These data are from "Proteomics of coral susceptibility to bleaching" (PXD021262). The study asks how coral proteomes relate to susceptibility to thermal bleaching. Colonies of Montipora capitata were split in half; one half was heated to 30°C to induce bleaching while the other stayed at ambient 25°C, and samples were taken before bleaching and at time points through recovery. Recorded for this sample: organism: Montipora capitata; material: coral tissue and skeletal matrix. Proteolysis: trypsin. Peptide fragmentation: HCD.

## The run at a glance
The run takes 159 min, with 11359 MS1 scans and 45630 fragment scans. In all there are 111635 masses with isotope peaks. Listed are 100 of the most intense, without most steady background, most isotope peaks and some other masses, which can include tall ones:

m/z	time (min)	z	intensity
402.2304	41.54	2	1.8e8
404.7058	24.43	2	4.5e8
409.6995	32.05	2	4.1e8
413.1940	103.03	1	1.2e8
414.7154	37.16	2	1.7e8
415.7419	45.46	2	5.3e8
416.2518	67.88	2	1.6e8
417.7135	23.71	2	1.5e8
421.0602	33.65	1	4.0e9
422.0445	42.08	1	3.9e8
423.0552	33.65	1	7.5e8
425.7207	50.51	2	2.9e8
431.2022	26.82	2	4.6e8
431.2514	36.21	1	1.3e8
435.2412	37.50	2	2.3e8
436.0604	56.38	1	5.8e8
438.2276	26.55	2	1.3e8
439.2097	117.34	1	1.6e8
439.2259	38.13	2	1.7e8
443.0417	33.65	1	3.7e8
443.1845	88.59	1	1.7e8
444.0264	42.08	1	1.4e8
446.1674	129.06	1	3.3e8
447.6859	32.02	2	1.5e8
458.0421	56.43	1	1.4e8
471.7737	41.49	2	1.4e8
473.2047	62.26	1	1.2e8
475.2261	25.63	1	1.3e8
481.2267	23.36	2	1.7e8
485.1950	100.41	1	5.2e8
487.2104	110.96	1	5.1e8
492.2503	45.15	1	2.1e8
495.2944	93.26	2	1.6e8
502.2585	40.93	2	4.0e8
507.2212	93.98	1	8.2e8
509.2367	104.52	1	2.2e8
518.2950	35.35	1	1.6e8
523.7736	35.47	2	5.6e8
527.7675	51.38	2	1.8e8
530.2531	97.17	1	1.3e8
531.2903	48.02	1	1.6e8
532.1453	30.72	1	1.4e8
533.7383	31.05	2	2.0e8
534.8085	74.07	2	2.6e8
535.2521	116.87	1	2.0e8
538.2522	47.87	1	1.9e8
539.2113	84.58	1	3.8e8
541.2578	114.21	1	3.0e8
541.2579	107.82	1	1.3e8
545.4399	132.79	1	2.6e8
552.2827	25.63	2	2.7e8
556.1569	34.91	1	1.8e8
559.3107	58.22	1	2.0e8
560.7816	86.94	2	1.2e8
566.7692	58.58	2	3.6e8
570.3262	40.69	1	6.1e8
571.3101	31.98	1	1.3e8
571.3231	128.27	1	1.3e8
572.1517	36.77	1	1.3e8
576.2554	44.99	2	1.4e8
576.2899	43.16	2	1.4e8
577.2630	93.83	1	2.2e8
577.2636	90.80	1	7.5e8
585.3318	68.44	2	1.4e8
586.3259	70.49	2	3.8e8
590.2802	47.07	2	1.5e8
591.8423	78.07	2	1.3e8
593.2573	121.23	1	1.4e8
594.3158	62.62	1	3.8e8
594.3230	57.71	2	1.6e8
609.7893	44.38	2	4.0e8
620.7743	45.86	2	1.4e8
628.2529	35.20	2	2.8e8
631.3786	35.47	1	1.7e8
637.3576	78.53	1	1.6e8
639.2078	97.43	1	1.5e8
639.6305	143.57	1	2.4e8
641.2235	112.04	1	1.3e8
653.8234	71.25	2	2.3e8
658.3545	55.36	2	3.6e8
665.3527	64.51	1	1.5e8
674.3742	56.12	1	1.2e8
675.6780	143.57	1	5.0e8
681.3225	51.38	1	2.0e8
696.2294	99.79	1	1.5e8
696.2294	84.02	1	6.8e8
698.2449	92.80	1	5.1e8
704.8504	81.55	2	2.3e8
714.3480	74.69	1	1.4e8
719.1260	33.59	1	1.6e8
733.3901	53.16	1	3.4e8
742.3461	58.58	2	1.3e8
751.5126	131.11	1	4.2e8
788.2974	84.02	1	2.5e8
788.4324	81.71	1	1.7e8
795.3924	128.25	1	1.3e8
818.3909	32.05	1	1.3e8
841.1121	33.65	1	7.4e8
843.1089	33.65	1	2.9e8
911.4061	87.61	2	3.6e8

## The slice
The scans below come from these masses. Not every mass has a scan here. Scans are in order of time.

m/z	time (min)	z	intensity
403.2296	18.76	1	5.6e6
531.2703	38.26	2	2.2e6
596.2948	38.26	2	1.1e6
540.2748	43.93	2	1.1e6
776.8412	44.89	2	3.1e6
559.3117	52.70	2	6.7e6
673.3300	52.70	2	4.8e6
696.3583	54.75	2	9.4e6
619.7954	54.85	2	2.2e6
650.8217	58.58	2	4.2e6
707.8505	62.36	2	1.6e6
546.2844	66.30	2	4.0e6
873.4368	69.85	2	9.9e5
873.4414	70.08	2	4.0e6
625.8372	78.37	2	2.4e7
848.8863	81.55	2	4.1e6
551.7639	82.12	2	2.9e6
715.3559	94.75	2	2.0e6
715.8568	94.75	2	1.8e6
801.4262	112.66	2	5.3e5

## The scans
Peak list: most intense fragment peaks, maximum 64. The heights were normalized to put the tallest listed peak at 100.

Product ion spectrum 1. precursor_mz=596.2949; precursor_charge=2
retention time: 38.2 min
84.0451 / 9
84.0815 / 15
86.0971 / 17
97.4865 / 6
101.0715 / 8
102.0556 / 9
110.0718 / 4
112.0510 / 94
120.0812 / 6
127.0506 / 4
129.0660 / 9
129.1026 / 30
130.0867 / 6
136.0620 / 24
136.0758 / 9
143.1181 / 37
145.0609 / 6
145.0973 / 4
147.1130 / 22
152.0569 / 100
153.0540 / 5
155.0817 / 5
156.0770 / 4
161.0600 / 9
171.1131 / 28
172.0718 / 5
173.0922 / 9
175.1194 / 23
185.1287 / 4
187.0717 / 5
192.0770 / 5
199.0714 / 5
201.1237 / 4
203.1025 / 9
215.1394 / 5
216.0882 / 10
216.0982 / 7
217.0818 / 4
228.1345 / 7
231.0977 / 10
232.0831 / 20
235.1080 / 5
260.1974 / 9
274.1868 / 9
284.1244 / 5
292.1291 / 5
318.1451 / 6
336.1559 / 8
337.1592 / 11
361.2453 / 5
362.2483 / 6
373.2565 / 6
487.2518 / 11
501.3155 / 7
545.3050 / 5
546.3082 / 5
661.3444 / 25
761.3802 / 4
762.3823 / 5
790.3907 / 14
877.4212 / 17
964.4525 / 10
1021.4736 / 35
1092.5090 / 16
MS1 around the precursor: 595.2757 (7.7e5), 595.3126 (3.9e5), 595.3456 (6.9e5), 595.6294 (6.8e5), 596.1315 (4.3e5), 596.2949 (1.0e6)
Ions assigned:
immonium E-H2O	84.0451
immonium Q	101.0715
immonium E	102.0556
a2+	143.1181
b2+	171.1131
y1+	175.1194
int. AGS	216.0982
b3+	228.1345
y2+	274.1868
y3+	373.2565
y4+	501.3155
y5+	661.3444
y6+	790.3907
y7+	877.4212
y8+	964.4525
y9+	1021.4736
y10+	1092.5090
Suggested sequence: VAGSSEC(cam)QVVR
Estimated probability: 0.99

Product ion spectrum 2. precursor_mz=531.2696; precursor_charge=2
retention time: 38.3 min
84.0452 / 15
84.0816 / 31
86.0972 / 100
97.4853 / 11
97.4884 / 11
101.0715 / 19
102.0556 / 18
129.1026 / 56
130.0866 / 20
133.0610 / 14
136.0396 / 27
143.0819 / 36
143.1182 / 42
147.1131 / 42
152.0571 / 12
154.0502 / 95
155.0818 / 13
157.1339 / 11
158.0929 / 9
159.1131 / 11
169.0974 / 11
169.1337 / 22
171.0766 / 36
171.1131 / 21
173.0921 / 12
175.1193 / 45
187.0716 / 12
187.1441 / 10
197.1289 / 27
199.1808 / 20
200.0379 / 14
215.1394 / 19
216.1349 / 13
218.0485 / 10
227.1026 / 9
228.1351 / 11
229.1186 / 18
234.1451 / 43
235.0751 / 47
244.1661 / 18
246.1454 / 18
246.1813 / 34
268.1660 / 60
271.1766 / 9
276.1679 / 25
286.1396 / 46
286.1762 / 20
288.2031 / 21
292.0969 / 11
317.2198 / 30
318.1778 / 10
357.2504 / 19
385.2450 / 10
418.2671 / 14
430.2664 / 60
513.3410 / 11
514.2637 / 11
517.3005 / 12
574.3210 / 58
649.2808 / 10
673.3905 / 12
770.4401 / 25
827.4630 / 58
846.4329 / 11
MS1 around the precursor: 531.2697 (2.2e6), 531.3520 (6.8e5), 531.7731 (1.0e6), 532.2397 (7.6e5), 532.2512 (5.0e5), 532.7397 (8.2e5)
Ions assigned:
immonium K-NH3	84.0816
y1-H2O+	129.1026
y1-NH3+	130.0866
y1+	147.1131
b2-CH4SO+	171.0766
y2-H2O+	216.1349
y2+	234.1451
b2+	235.0751
b3+	292.0969
y4+	430.2664
y5+	517.3005
y6+	574.3210
y7+	673.3905
y8+	770.4401
y9+	827.4630
Suggested sequence: SM(ox)GPVGSPVSK
Estimated probability: 0.99

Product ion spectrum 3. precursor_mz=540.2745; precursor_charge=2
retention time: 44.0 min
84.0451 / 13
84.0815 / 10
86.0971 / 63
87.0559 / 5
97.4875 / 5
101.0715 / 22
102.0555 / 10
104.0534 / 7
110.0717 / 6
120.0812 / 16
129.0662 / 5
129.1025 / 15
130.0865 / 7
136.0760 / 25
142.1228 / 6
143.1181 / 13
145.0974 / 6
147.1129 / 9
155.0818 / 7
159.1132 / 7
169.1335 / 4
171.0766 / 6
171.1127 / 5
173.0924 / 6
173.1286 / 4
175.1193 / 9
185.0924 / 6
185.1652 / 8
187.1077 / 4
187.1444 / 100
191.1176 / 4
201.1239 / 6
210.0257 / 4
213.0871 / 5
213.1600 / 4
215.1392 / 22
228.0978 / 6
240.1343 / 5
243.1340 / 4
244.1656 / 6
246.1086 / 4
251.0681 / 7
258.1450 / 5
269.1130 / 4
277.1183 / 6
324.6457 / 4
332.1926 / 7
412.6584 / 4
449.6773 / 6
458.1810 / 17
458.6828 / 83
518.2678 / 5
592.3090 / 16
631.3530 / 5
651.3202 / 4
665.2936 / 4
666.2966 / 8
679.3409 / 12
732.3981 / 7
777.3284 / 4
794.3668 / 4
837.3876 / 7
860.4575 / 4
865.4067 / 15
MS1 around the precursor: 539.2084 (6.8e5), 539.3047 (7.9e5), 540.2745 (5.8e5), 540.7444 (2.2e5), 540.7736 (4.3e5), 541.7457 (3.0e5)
Ions assigned:
immonium Q-NH3	84.0451
immonium K-NH3	84.0815
immonium L/I	86.0971
immonium Q	101.0715
y1-H2O+	129.1025
y1-NH3+	130.0865
immonium Y	136.0760
y1+	147.1129
int. SP	185.0924
a2+	187.1444
b2+	215.1392
y2-NH3+	258.1450
y3+	332.1926
y5+	592.3090
y6+	679.3409
y7+	794.3668
y8+	865.4067
Suggested sequence: TIADSPYGQK
Estimated probability: 0.99

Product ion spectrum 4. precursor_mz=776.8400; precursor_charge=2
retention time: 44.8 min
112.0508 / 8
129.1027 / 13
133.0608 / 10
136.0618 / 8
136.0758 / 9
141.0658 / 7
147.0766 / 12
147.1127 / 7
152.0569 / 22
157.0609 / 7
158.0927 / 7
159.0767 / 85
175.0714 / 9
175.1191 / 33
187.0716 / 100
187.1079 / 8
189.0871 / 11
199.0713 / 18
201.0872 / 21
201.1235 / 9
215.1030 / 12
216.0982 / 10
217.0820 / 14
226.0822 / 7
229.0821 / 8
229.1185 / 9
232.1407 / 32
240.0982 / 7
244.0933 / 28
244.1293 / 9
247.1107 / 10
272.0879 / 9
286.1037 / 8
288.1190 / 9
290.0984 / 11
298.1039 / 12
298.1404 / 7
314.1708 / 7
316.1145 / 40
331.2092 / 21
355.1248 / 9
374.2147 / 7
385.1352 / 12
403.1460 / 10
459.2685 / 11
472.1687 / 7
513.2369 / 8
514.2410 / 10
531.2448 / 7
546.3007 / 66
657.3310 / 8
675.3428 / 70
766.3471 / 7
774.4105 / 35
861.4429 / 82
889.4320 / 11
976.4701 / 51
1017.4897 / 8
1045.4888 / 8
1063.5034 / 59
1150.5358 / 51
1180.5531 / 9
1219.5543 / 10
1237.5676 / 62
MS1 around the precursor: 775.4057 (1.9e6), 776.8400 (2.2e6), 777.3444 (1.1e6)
Ions assigned:
int. SS-CO	147.0766
int. SS-H2O	157.0609
y1-NH3+	158.0927
a2+	159.0767
int. SS	175.0714
y1+	175.1191
b2+	187.0716
int. SV	187.1079
int. ES-CO	189.0871
int. ES-H2O	199.0713
int. AE	201.0872
int. VE-CO	201.1235
int. SQ	216.0982
int. ES	217.0820
int. VE	229.1185
y2+	232.1407
int. SSD-H2O	272.0879
a3+	288.1190
int. SSD	290.0984
b3-H2O+	298.1039
b3+	316.1145
y3+	331.2092
b4-H2O+	385.1352
b4+	403.1460
y4+	459.2685
b5-H2O+	472.1687
y5+	546.3007
y6-H2O+	657.3310
y6+	675.3428
y7+	774.4105
y8+	861.4429
y9+	976.4701
y10-H2O+	1045.4888
y10+	1063.5034
y11+	1150.5358
y12-H2O+	1219.5543
y12+	1237.5676
Suggested sequence: DAESSSDSVESQVGR
Estimated probability: 0.99

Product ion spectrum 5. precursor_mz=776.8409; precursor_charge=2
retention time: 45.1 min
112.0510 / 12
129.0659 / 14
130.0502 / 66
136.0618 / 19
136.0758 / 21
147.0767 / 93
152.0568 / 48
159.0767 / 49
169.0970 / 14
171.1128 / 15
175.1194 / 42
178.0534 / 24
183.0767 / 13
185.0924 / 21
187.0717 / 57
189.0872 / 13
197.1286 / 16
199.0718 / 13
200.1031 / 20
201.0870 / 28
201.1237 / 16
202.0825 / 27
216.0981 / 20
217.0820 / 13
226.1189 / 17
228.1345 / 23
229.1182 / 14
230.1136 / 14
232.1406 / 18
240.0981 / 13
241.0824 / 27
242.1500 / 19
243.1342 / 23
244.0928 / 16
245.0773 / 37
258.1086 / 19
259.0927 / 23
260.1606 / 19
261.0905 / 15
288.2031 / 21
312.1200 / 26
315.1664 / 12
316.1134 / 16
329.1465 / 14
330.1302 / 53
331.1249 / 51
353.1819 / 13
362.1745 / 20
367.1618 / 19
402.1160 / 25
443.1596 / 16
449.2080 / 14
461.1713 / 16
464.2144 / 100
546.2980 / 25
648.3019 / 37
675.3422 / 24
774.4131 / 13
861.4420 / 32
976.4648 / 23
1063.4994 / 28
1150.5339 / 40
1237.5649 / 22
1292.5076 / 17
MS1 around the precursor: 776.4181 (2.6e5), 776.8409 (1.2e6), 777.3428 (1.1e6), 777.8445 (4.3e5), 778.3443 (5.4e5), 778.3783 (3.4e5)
Same precursor as scan 4 and at about the same time. Shared peaks include that scan's y5+, y6+, y7+, y8+, y9+, y10+, y11+ and y12+.
Ions assigned:
a2+	159.0767
y1+	175.1194
b2+	187.0717
y2+	232.1406
int. SQV	315.1664
b3+	316.1134
y5+	546.2980
y6+	675.3422
y7+	774.4131
y8+	861.4420
y9+	976.4648
y10+	1063.4994
y11+	1150.5339
y12+	1237.5649
Suggested sequence: DAESSSDSVESQVGR
Estimated probability: 0.99

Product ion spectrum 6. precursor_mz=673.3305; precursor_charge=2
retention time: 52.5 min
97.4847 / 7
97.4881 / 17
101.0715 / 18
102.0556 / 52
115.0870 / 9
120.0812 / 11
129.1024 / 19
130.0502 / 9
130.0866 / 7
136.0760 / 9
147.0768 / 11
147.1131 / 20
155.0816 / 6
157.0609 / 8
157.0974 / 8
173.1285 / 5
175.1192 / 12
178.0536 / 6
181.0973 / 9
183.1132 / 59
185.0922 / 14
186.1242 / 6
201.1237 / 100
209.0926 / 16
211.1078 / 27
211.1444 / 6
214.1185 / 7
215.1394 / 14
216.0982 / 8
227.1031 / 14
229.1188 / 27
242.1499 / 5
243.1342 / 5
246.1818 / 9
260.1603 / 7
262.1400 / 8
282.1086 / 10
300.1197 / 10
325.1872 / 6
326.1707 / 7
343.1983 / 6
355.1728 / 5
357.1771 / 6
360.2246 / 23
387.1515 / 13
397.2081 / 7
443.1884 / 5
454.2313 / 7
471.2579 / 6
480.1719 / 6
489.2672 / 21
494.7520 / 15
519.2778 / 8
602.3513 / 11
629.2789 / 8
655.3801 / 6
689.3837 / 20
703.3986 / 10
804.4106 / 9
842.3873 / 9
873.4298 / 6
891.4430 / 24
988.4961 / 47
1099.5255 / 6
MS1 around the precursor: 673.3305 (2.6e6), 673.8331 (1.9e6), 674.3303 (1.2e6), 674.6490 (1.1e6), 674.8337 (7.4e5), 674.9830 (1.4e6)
Ions assigned:
a1+	102.0556
y1-H2O+	129.1024
y1-NH3+	130.0866
y1+	147.1131
int. PS-CO	157.0974
int. PS	185.0922
int. NV-CO	186.1242
a2+	201.1237
int. EP-H2O	209.0926
b2-H2O+	211.1078
int. NV	214.1185
int. IE-CO	215.1394
int. EP	227.1031
b2+	229.1188
int. IE	243.1342
y2+	246.1818
int. PSD-H2O	282.1086
int. PSD	300.1197
int. VEP	326.1707
y3-NH3+	343.1983
int. IEN	357.1771
y3+	360.2246
int. PSDS	387.1515
y4-H2O+	471.2579
y4+	489.2672
y9++	494.7520
y5+	602.3513
int. PSDSIE	629.2789
y6+	689.3837
y7+	804.4106
y8-H2O+	873.4298
y8+	891.4430
y9+	988.4961
y10-H2O+	1099.5255
Suggested sequence: EVEPSDSIENVK
Estimated probability: 0.99

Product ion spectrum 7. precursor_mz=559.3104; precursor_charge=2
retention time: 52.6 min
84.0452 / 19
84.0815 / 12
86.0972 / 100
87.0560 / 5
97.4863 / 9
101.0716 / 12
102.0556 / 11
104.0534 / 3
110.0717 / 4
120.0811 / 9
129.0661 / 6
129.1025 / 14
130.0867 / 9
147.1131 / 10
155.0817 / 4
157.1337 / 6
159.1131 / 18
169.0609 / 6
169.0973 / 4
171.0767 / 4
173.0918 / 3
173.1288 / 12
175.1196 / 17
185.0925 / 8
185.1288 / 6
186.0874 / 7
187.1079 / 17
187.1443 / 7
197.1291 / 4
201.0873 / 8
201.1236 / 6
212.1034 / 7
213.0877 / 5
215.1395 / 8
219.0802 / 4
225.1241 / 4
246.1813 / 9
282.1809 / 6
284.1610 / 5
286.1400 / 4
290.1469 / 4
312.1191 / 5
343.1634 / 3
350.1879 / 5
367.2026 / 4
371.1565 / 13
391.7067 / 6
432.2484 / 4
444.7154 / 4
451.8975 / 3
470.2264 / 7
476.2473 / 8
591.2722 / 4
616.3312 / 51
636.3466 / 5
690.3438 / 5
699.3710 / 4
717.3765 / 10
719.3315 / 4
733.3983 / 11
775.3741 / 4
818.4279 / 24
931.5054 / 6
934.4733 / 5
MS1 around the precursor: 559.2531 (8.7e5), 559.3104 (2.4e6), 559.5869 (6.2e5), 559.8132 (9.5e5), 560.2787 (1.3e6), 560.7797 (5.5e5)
Ions assigned:
immonium E-H2O	84.0452
immonium K-NH3	84.0815
immonium L/I	86.0972
immonium E	102.0556
y1-H2O+	129.1025
y1-NH3+	130.0867
y1+	147.1131
a2+	159.1131
b2-H2O+	169.0973
int. SI-CO	173.1288
int. PS	185.0925
b2+	187.1079
int. IT-CO	187.1443
int. IT-H2O	197.1291
int. SI	201.1236
int. IT	215.1395
y2+	246.1813
b3-H2O+	282.1809
int. TPS	286.1400
int. TPSG	343.1634
y7-H2O++	350.1879
int. PSGE	371.1565
y4+	432.2484
int. PSGEV	470.2264
y6+	616.3312
y7-H2O+	699.3710
y7+	717.3765
y8+	818.4279
y9+	931.5054
Suggested sequence: VSITTPSGEVK
Estimated probability: 0.99

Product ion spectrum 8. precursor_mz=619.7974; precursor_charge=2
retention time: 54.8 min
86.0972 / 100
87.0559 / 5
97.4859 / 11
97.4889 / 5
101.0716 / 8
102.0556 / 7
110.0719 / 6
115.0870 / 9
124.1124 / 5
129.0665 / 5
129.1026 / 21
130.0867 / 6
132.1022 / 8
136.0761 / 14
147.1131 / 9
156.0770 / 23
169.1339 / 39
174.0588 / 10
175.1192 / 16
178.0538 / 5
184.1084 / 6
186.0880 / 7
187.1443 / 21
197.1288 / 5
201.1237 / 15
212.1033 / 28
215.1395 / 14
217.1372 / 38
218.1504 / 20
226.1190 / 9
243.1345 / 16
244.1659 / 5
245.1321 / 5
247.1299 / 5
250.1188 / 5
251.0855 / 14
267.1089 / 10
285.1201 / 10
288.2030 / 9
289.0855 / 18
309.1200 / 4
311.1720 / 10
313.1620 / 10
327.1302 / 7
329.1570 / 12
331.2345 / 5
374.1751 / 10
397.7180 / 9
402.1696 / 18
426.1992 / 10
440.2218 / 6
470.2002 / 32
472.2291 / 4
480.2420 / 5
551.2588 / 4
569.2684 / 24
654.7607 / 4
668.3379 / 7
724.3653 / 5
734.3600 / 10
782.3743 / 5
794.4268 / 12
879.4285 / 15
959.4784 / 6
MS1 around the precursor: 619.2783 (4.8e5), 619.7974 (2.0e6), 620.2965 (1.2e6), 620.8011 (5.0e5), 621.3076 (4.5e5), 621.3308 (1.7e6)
Ions assigned:
immonium L/I	86.0972
immonium N	87.0559
immonium Q	101.0716
immonium E	102.0556
immonium H	110.0719
y1+	156.0770
a2+	217.1372
b2+	245.1321
y2-H2O+	267.1089
y2+	285.1201
int. PNV	311.1720
int. DPN	327.1302
int. DPNV	426.1992
y8++	440.2218
y4+	470.2002
y5-H2O+	551.2588
y5+	569.2684
y6+	668.3379
y7+	782.3743
y8+	879.4285
Suggested sequence: IMDPNVVGQEH
Estimated probability: 0.99

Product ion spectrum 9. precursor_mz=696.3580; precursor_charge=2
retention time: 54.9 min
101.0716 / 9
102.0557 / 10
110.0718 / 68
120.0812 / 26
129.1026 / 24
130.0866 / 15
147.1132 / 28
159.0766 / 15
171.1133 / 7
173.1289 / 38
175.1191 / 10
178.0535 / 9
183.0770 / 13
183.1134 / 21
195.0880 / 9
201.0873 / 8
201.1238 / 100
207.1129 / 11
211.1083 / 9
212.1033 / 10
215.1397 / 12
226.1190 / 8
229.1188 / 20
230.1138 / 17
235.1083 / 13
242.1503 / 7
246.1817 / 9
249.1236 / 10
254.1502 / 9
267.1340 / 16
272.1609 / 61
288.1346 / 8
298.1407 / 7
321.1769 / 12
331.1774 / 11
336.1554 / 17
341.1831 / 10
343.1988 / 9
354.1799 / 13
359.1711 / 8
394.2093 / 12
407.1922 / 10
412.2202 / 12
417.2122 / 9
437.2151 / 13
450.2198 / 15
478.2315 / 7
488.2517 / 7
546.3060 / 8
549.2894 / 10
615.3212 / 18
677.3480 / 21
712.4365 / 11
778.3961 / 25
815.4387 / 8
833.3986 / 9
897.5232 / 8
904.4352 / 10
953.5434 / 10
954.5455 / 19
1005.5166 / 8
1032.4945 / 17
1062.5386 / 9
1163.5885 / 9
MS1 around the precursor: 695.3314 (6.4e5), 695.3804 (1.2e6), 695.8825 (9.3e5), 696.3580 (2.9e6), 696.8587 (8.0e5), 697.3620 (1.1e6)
Ions assigned:
a1+	102.0557
y1-H2O+	129.1026
y1-NH3+	130.0866
y1+	147.1132
a2+	201.1238
b2-H2O+	211.1083
int. TGA-H2O	212.1033
b2+	229.1188
int. TGA	230.1138
int. GLT-H2O	254.1502
int. GLT	272.1609
y3+	321.1769
int. LTGA	343.1988
y4+	450.2198
y5+	549.2894
y7+	677.3480
y8+	778.3961
y11+	1005.5166
y12+	1062.5386
y13+	1163.5885
Suggested sequence: EVTGGGLTGAVESSK
Estimated probability: 0.99

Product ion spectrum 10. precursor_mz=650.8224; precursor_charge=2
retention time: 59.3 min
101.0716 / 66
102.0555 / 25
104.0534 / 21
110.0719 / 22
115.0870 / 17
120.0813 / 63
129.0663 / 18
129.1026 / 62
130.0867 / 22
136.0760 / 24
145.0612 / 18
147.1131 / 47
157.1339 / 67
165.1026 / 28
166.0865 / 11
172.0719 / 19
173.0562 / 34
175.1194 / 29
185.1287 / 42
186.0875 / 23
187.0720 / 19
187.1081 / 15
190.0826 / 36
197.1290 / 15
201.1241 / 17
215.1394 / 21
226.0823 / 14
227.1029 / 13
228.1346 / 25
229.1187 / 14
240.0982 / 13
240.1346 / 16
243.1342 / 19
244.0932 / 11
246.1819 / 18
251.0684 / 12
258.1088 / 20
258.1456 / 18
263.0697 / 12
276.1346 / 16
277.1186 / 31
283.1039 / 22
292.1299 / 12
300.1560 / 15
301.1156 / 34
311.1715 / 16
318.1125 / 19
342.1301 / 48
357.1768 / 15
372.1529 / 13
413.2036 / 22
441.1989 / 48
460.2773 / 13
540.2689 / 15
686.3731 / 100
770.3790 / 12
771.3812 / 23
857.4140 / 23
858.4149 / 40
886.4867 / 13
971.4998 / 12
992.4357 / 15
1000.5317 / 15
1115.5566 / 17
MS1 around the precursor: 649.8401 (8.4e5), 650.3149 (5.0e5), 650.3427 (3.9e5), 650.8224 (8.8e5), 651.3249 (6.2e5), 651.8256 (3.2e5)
Ions assigned:
immonium Q	101.0716
immonium E	102.0555
y1-H2O+	129.1026
y1-NH3+	130.0867
a2+	145.0612
y1+	147.1131
b2+	173.0562
y2+	246.1819
b3-H2O+	283.1039
b3+	301.1156
int. PED	342.1301
int. PEDV	441.1989
y4+	460.2773
int. PEDVV	540.2689
y6+	686.3731
y8+	886.4867
y9+	1000.5317
Suggested sequence: DGQNSLPEDVVK
Estimated probability: 0.90

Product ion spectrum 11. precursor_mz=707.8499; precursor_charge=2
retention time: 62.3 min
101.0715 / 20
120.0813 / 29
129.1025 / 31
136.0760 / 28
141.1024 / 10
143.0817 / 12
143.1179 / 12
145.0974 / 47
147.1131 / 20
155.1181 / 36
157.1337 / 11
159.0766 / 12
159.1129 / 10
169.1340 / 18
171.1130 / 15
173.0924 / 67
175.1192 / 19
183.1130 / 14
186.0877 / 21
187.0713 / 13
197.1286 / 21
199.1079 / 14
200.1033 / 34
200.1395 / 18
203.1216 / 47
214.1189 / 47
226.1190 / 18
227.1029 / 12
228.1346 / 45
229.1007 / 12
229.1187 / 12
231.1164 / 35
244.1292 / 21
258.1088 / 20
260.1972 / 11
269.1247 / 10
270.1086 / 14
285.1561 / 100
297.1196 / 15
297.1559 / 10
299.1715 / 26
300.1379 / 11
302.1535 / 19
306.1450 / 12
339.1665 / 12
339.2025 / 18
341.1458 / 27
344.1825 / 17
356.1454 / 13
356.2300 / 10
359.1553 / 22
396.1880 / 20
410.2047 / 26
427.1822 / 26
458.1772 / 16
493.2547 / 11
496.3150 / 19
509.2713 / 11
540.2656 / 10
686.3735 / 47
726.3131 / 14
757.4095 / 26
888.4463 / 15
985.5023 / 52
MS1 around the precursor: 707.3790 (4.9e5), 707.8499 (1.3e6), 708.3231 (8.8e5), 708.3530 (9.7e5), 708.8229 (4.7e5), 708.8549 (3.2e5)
Ions assigned:
y1-H2O+	129.1025
a2+	145.0974
y1+	147.1131
b2+	173.0924
b3-H2O+	226.1190
b3+	244.1292
int. AAD	258.1088
y2+	260.1972
int. APM	300.1379
b4-H2O+	341.1458
int. PEE	356.1454
b4+	359.1553
int. APEE	427.1822
y9++	493.2547
int. PEEAL	540.2656
y6+	686.3735
y7+	757.4095
y8+	888.4463
y9+	985.5023
Suggested sequence: TAADAPMAPEEALK
Estimated probability: 0.99

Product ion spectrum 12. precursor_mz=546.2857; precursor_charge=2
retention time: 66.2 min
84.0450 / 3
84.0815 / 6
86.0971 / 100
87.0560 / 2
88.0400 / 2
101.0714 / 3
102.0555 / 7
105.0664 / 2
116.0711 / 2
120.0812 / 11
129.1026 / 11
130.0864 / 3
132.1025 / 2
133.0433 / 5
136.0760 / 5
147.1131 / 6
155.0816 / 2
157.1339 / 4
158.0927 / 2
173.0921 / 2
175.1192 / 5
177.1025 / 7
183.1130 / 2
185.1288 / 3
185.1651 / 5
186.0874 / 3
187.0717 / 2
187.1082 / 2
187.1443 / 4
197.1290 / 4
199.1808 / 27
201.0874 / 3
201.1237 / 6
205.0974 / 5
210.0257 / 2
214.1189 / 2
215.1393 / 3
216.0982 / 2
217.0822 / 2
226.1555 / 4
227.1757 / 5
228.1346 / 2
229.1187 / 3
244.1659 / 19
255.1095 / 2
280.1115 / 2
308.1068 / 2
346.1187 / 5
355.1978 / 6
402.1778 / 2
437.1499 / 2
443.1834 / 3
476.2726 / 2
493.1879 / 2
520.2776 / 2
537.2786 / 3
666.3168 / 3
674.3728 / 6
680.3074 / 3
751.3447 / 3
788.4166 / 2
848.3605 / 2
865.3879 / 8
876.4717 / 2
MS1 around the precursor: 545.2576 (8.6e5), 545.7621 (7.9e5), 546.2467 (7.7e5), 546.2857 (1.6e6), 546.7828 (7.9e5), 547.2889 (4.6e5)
Ions assigned:
immonium E-H2O	84.0450
immonium K-NH3	84.0815
immonium L/I	86.0971
immonium N	87.0560
immonium E	102.0555
immonium F	120.0812
y1-H2O+	129.1026
y1-NH3+	130.0864
immonium C(cam)	133.0433
y1+	147.1131
int. NA-CO	158.0927
int. NA	186.0874
a2+	199.1808
y2-H2O+	226.1555
b2+	227.1757
int. IN	228.1346
y2+	244.1659
int. C(cam)F-CO	280.1115
int. C(cam)F	308.1068
int. NAC(cam)	346.1187
y3-H2O+	355.1978
int. C(cam)FE	437.1499
int. NAC(cam)F	493.1879
y4+	520.2776
parent-H2O++	537.2786
y5+	680.3074
y6+	751.3447
y7-NH3+	848.3605
y7+	865.3879
Suggested sequence: LINAC(cam)FEPK
Estimated probability: 0.85

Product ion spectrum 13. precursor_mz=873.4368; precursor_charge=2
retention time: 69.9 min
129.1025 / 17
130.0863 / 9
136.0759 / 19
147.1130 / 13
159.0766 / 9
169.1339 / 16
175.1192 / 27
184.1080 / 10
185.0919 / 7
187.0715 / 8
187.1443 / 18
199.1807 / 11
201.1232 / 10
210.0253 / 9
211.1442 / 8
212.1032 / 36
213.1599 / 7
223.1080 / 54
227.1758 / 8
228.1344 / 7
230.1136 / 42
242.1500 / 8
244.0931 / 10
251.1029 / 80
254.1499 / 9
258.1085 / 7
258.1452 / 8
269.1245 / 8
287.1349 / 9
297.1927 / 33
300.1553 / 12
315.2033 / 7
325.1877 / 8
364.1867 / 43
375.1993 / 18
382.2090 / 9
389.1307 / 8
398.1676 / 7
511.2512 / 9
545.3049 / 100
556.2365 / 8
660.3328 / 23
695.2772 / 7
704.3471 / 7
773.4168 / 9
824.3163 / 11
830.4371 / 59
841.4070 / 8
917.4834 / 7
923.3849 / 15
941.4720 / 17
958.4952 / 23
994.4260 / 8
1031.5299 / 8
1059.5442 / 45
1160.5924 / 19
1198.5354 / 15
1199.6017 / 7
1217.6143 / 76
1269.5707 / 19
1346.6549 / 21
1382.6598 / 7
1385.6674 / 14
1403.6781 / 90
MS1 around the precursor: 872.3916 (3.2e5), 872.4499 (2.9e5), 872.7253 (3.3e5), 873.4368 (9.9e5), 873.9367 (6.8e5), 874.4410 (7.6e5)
Ions assigned:
int. GT	159.0766
y1+	175.1192
int. GE	187.0715
b3-H2O+	212.1032
b3+	230.1136
int. GLA	242.1500
int. GEG	244.0931
y2-NH3+	287.1349
int. IGE	300.1553
b4-H2O+	325.1877
y3+	375.1993
b5-H2O+	382.2090
b6-H2O+	511.2512
y5+	545.3049
y6+	660.3328
y7+	773.4168
y8+	830.4371
y9-NH3+	941.4720
y9+	958.4952
y10+	1059.5442
y11+	1160.5924
y12-H2O+	1199.6017
y12+	1217.6143
y13+	1346.6549
y14-H2O+	1385.6674
y14+	1403.6781
Suggested sequence: AGTIGEGTTQGLDGLAER
Estimated probability: 0.99

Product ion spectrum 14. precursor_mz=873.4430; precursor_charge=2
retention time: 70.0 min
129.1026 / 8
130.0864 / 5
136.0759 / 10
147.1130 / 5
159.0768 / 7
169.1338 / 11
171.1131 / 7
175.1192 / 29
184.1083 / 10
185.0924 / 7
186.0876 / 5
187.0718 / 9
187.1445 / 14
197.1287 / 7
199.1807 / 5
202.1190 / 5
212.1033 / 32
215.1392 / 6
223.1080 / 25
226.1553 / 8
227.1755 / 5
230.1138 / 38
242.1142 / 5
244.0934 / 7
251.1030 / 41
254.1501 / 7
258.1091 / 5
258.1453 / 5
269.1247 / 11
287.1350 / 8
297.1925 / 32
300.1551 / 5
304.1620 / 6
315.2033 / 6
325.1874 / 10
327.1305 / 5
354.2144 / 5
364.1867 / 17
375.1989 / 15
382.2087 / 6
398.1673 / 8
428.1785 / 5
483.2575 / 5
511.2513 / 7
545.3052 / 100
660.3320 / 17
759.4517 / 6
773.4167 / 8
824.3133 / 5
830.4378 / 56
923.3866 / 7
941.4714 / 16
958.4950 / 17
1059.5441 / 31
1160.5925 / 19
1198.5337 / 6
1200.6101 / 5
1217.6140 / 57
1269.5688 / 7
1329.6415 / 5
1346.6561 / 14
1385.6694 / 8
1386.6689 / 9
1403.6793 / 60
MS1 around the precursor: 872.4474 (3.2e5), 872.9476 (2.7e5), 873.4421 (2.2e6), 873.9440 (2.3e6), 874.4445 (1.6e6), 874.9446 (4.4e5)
The same precursor as scan 13 and at about the same time. Recurring here: scan 13's y7+, y8+, y9+, y10+, y11+, y12+, y13+ and y14+.
Ions assigned:
int. GT	159.0768
int. IG	171.1131
y1+	175.1192
int. QG	186.0876
int. GE	187.0718
int. TI-CO	187.1445
int. TI-H2O	197.1287
a3+	202.1190
b3-H2O+	212.1033
int. TI	215.1392
b3+	230.1138
int. GEG	244.0934
y2-NH3+	287.1350
int. IGE	300.1551
y2+	304.1620
b4-H2O+	325.1874
y3+	375.1989
b5-H2O+	382.2087
b6-H2O+	511.2513
y5+	545.3052
y6+	660.3320
y7+	773.4167
y8+	830.4378
y9-NH3+	941.4714
y9+	958.4950
y10+	1059.5441
y11+	1160.5925
y12+	1217.6140
y13-NH3+	1329.6415
y13+	1346.6561
y14-H2O+	1385.6694
y14-H2O+ 13C	1386.6689
y14+	1403.6793
Suggested sequence: AGTIGEGTTQGLDGLAER
Estimated probability: 0.99

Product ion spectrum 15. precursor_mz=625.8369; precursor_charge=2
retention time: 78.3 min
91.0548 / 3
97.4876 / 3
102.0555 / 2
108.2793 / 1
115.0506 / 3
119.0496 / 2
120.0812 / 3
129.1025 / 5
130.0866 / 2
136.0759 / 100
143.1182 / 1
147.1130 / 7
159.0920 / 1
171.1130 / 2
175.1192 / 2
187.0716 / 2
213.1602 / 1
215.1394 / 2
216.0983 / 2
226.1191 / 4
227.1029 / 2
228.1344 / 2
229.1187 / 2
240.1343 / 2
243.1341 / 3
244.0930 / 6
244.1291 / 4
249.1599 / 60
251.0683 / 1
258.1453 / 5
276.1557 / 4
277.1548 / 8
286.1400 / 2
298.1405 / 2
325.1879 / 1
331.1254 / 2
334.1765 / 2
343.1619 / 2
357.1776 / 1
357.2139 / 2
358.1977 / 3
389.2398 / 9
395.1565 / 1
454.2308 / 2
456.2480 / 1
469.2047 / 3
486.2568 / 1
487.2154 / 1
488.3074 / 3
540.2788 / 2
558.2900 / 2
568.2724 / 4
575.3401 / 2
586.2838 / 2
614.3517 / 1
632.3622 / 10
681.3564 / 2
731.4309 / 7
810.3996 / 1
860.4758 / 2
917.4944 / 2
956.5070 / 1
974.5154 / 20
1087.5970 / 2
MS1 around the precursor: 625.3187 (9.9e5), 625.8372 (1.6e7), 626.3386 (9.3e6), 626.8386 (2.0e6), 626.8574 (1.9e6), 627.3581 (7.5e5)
Ions assigned:
immonium E	102.0555
int. GG	115.0506
y1-H2O+	129.1025
y1-NH3+	130.0866
immonium Y	136.0759
int. LG-CO	143.1182
y1+	147.1130
int. LG	171.1130
int. GE	187.0716
int. VL	213.1602
int. LE-CO	215.1394
int. VGS-H2O	226.1191
int. LGG	228.1344
int. EV	229.1187
int. LE	243.1341
int. GGE	244.0930
int. VGS	244.1291
a2+	249.1599
y2-H2O+	258.1453
y2+	276.1557
b2+	277.1548
int. GEV	286.1400
b3+	334.1765
int. GGEV	343.1619
int. LGGE	357.1776
y7-H2O++	357.2139
y3+	389.2398
y4+	488.3074
y5+	575.3401
y6-H2O+	614.3517
y6+	632.3622
y7+	731.4309
y8+	860.4758
y9+	917.4944
y10-H2O+	956.5070
y10+	974.5154
y11+	1087.5970
Suggested sequence: YLGGEVGSVLEK
Estimated probability: 0.99

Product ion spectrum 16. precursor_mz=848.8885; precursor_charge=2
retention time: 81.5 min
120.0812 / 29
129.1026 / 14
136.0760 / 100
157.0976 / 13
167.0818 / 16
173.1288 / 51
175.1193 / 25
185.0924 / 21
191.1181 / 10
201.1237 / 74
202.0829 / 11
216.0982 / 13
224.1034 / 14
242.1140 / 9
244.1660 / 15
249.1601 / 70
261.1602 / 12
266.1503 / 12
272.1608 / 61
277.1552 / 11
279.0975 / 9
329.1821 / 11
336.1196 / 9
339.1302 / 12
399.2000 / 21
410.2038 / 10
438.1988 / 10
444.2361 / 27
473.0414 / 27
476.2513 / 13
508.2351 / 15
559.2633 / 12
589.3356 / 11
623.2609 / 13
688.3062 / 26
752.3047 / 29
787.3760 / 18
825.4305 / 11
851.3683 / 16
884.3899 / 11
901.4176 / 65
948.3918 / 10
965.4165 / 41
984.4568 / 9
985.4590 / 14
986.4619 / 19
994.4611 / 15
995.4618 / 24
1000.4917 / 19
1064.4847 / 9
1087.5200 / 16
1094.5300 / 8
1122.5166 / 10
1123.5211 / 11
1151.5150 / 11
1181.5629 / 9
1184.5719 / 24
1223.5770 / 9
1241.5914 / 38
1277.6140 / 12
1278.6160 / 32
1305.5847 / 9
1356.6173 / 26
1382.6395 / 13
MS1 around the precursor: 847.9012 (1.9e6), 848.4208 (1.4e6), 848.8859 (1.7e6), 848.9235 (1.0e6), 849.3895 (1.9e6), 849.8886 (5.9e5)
Ions assigned:
immonium Y	136.0760
y1+	175.1193
int. GPS-H2O	224.1034
int. GPS	242.1140
a2+	249.1601
b2+	277.1552
int. YDG	336.1196
y3-CH4SO+	444.2361
y3+	508.2351
y4-CH4SO+	559.2633
y4+	623.2609
y5-CH4SO+	688.3062
y5+	752.3047
y6-CH4SO+	787.3760
y6+	851.3683
y7-CH4SO+	901.4176
y7-NH3+	948.3918
y7+	965.4165
y8-CH4SO+	1000.4917
y8+	1064.4847
y9-CH4SO+	1087.5200
y9+	1151.5150
y10-CH4SO+	1184.5719
y11-CH4SO+	1241.5914
y11+	1305.5847
y12-CH4SO+	1356.6173
Suggested sequence: LYDGPSVNVEDM(ox)WR
Estimated probability: 0.95

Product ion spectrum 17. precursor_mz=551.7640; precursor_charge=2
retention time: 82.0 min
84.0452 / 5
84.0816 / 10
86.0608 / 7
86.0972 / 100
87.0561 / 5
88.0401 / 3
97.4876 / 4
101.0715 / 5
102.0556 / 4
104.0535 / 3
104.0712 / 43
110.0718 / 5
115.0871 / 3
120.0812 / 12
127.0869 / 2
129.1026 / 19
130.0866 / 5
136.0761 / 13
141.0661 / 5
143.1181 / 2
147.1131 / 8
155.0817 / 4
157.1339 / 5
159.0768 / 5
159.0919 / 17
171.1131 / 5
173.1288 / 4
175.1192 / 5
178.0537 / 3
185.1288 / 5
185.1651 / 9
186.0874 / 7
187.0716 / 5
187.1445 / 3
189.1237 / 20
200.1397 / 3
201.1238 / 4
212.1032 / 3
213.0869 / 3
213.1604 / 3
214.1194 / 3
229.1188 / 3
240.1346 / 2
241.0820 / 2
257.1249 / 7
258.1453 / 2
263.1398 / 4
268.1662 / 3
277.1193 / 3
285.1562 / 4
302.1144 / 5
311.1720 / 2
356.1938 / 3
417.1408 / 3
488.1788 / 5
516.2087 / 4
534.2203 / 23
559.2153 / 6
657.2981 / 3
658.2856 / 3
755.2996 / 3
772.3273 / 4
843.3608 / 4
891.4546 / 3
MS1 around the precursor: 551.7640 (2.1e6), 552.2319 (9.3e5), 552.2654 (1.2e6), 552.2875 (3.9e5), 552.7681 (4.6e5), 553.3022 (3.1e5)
Ions assigned:
immonium L/I	86.0972
immonium N	87.0561
immonium D	88.0401
a2+	159.0768
immonium W	159.0919
y2-H2O+	171.1131
b2+	187.0716
y2+	189.1237
int. NAA	257.1249
int. AVN	285.1562
int. AVNA	356.1938
int. DWD	417.1408
b4+	488.1788
b5+	559.2153
b6+	658.2856
b7-NH3+	755.2996
b7+	772.3273
b8+	843.3608
Suggested sequence: ADWDAVNAAIG
Estimated probability: 0.45
Other possibilities: ADWDAVNAALG (0.45)

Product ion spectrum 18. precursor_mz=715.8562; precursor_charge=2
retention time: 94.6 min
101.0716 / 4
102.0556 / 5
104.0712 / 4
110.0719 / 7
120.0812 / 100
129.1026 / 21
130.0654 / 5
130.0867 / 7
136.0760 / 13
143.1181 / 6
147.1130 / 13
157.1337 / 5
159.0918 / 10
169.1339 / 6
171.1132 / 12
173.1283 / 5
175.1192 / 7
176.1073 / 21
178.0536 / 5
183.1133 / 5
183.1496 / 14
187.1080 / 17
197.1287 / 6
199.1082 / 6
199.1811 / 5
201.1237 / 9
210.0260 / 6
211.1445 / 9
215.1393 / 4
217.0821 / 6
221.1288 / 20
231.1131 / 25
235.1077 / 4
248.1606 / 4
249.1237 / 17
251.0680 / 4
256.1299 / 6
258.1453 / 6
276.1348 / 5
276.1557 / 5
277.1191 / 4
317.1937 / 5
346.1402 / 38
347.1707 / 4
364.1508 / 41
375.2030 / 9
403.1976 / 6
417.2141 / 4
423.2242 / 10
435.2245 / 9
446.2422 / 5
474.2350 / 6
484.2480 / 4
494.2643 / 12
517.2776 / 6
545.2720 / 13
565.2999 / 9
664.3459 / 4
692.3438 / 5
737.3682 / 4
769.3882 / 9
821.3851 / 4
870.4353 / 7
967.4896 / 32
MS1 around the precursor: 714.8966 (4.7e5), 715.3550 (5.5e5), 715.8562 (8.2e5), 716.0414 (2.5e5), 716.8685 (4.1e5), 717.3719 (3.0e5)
Ions assigned:
immonium E	102.0556
immonium F	120.0812
y1-H2O+	129.1026
y1-NH3+	130.0867
y1+	147.1130
int. VP-CO	169.1339
int. PT-CO	171.1132
int. VP	197.1287
int. PT	199.1082
int. TD	217.0821
a2+	221.1288
b2-H2O+	231.1131
b2+	249.1237
int. PTG	256.1299
y2-H2O+	258.1453
int. GFA	276.1348
y2+	276.1557
int. FE	277.1191
b3-H2O+	346.1402
int. GFAA	347.1707
b3+	364.1508
int. PTGF	403.1976
y3+	423.2242
int. PTGFA	474.2350
y9++	484.2480
y4+	494.2643
int. PTGFAA	545.2720
y5+	565.2999
y7+	769.3882
y8+	870.4353
y9+	967.4896
Suggested sequence: FTDVPTGFAAFEK picked at isotope +1
Estimated probability: 0.99

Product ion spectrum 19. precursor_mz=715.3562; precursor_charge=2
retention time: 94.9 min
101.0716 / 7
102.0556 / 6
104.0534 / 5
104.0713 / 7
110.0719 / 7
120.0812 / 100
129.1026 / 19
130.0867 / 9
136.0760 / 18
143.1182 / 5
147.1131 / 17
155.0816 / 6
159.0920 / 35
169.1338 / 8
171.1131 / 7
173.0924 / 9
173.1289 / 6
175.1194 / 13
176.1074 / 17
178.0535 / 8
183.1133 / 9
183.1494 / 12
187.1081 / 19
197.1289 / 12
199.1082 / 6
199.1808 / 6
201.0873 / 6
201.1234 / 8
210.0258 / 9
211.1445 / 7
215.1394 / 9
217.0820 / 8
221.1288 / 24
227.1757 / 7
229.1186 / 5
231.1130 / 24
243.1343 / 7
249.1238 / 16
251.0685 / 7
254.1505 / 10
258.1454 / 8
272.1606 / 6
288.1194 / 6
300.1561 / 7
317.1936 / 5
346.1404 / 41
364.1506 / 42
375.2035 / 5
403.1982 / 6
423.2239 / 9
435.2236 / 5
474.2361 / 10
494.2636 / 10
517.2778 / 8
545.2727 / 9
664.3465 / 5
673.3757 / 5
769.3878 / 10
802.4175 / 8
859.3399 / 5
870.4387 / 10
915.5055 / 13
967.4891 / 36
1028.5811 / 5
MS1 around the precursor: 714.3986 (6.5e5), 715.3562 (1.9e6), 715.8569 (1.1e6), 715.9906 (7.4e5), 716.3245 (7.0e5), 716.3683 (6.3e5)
Ions assigned:
immonium E	102.0556
immonium F	120.0812
y1-H2O+	129.1026
y1-NH3+	130.0867
y1+	147.1131
int. VP-CO	169.1338
int. PT-CO	171.1131
int. VP	197.1289
int. PT	199.1082
int. TD	217.0820
a2+	221.1288
b2-H2O+	231.1130
b2+	249.1238
y2-H2O+	258.1454
b3-H2O+	346.1404
b3+	364.1506
int. PTGF	403.1982
y3+	423.2239
int. PTGFA	474.2361
y4+	494.2636
int. PTGFAA	545.2727
y7+	769.3878
y8+	870.4387
y9+	967.4891
Suggested sequence: FTDVPTGFAAFEK
Estimated probability: 0.99

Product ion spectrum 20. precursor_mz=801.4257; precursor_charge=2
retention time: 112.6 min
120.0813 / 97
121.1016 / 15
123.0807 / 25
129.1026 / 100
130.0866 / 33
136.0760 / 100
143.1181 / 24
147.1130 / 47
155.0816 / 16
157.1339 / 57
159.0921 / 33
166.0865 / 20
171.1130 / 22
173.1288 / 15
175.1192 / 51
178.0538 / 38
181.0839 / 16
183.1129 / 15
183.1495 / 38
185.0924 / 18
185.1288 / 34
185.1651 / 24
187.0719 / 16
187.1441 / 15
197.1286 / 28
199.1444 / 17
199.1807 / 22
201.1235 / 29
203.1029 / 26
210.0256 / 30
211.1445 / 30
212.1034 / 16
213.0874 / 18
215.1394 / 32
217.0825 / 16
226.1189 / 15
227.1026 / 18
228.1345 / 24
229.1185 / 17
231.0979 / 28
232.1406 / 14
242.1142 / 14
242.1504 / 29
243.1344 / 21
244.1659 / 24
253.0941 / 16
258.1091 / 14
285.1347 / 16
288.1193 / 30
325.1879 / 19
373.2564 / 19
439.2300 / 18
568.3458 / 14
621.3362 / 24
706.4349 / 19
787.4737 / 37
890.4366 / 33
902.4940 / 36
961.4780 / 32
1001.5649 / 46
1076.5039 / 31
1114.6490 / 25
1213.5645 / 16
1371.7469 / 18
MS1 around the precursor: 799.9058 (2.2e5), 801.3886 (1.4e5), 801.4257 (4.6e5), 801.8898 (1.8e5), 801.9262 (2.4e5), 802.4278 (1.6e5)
Ions assigned:
y1+	175.1192
a2+	203.1029
b2-H2O+	213.0874
b2+	231.0979
b3+	288.1193
y3+	373.2564
y7+	787.4737
y8+	902.4940
y9+	1001.5649
y10+	1114.6490
y13+	1371.7469
Suggested sequence: TEGAELVDSVLDVVR
Estimated probability: 0.99

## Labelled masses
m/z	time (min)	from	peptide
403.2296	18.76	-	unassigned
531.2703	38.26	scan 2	SM(ox)GPVGSPVSK
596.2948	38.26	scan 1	VAGSSEC(cam)QVVR
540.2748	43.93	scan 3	TIADSPYGQK
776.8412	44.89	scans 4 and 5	DAESSSDSVESQVGR
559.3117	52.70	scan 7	VSITTPSGEVK
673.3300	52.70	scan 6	EVEPSDSIENVK
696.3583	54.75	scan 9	EVTGGGLTGAVESSK
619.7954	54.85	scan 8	IMDPNVVGQEH
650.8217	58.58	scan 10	DGQNSLPEDVVK
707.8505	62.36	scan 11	TAADAPMAPEEALK
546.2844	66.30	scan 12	LINAC(cam)FEPK
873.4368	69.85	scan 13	AGTIGEGTTQGLDGLAER
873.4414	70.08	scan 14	AGTIGEGTTQGLDGLAER
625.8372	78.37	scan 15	YLGGEVGSVLEK
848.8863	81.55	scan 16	LYDGPSVNVEDM(ox)WR
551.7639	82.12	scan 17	ADWDAVNAAIG (I or L uncertain)
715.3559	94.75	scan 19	FTDVPTGFAAFEK
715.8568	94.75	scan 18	FTDVPTGFAAFEK picked at isotope +1
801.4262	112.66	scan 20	TEGAELVDSVLDVVR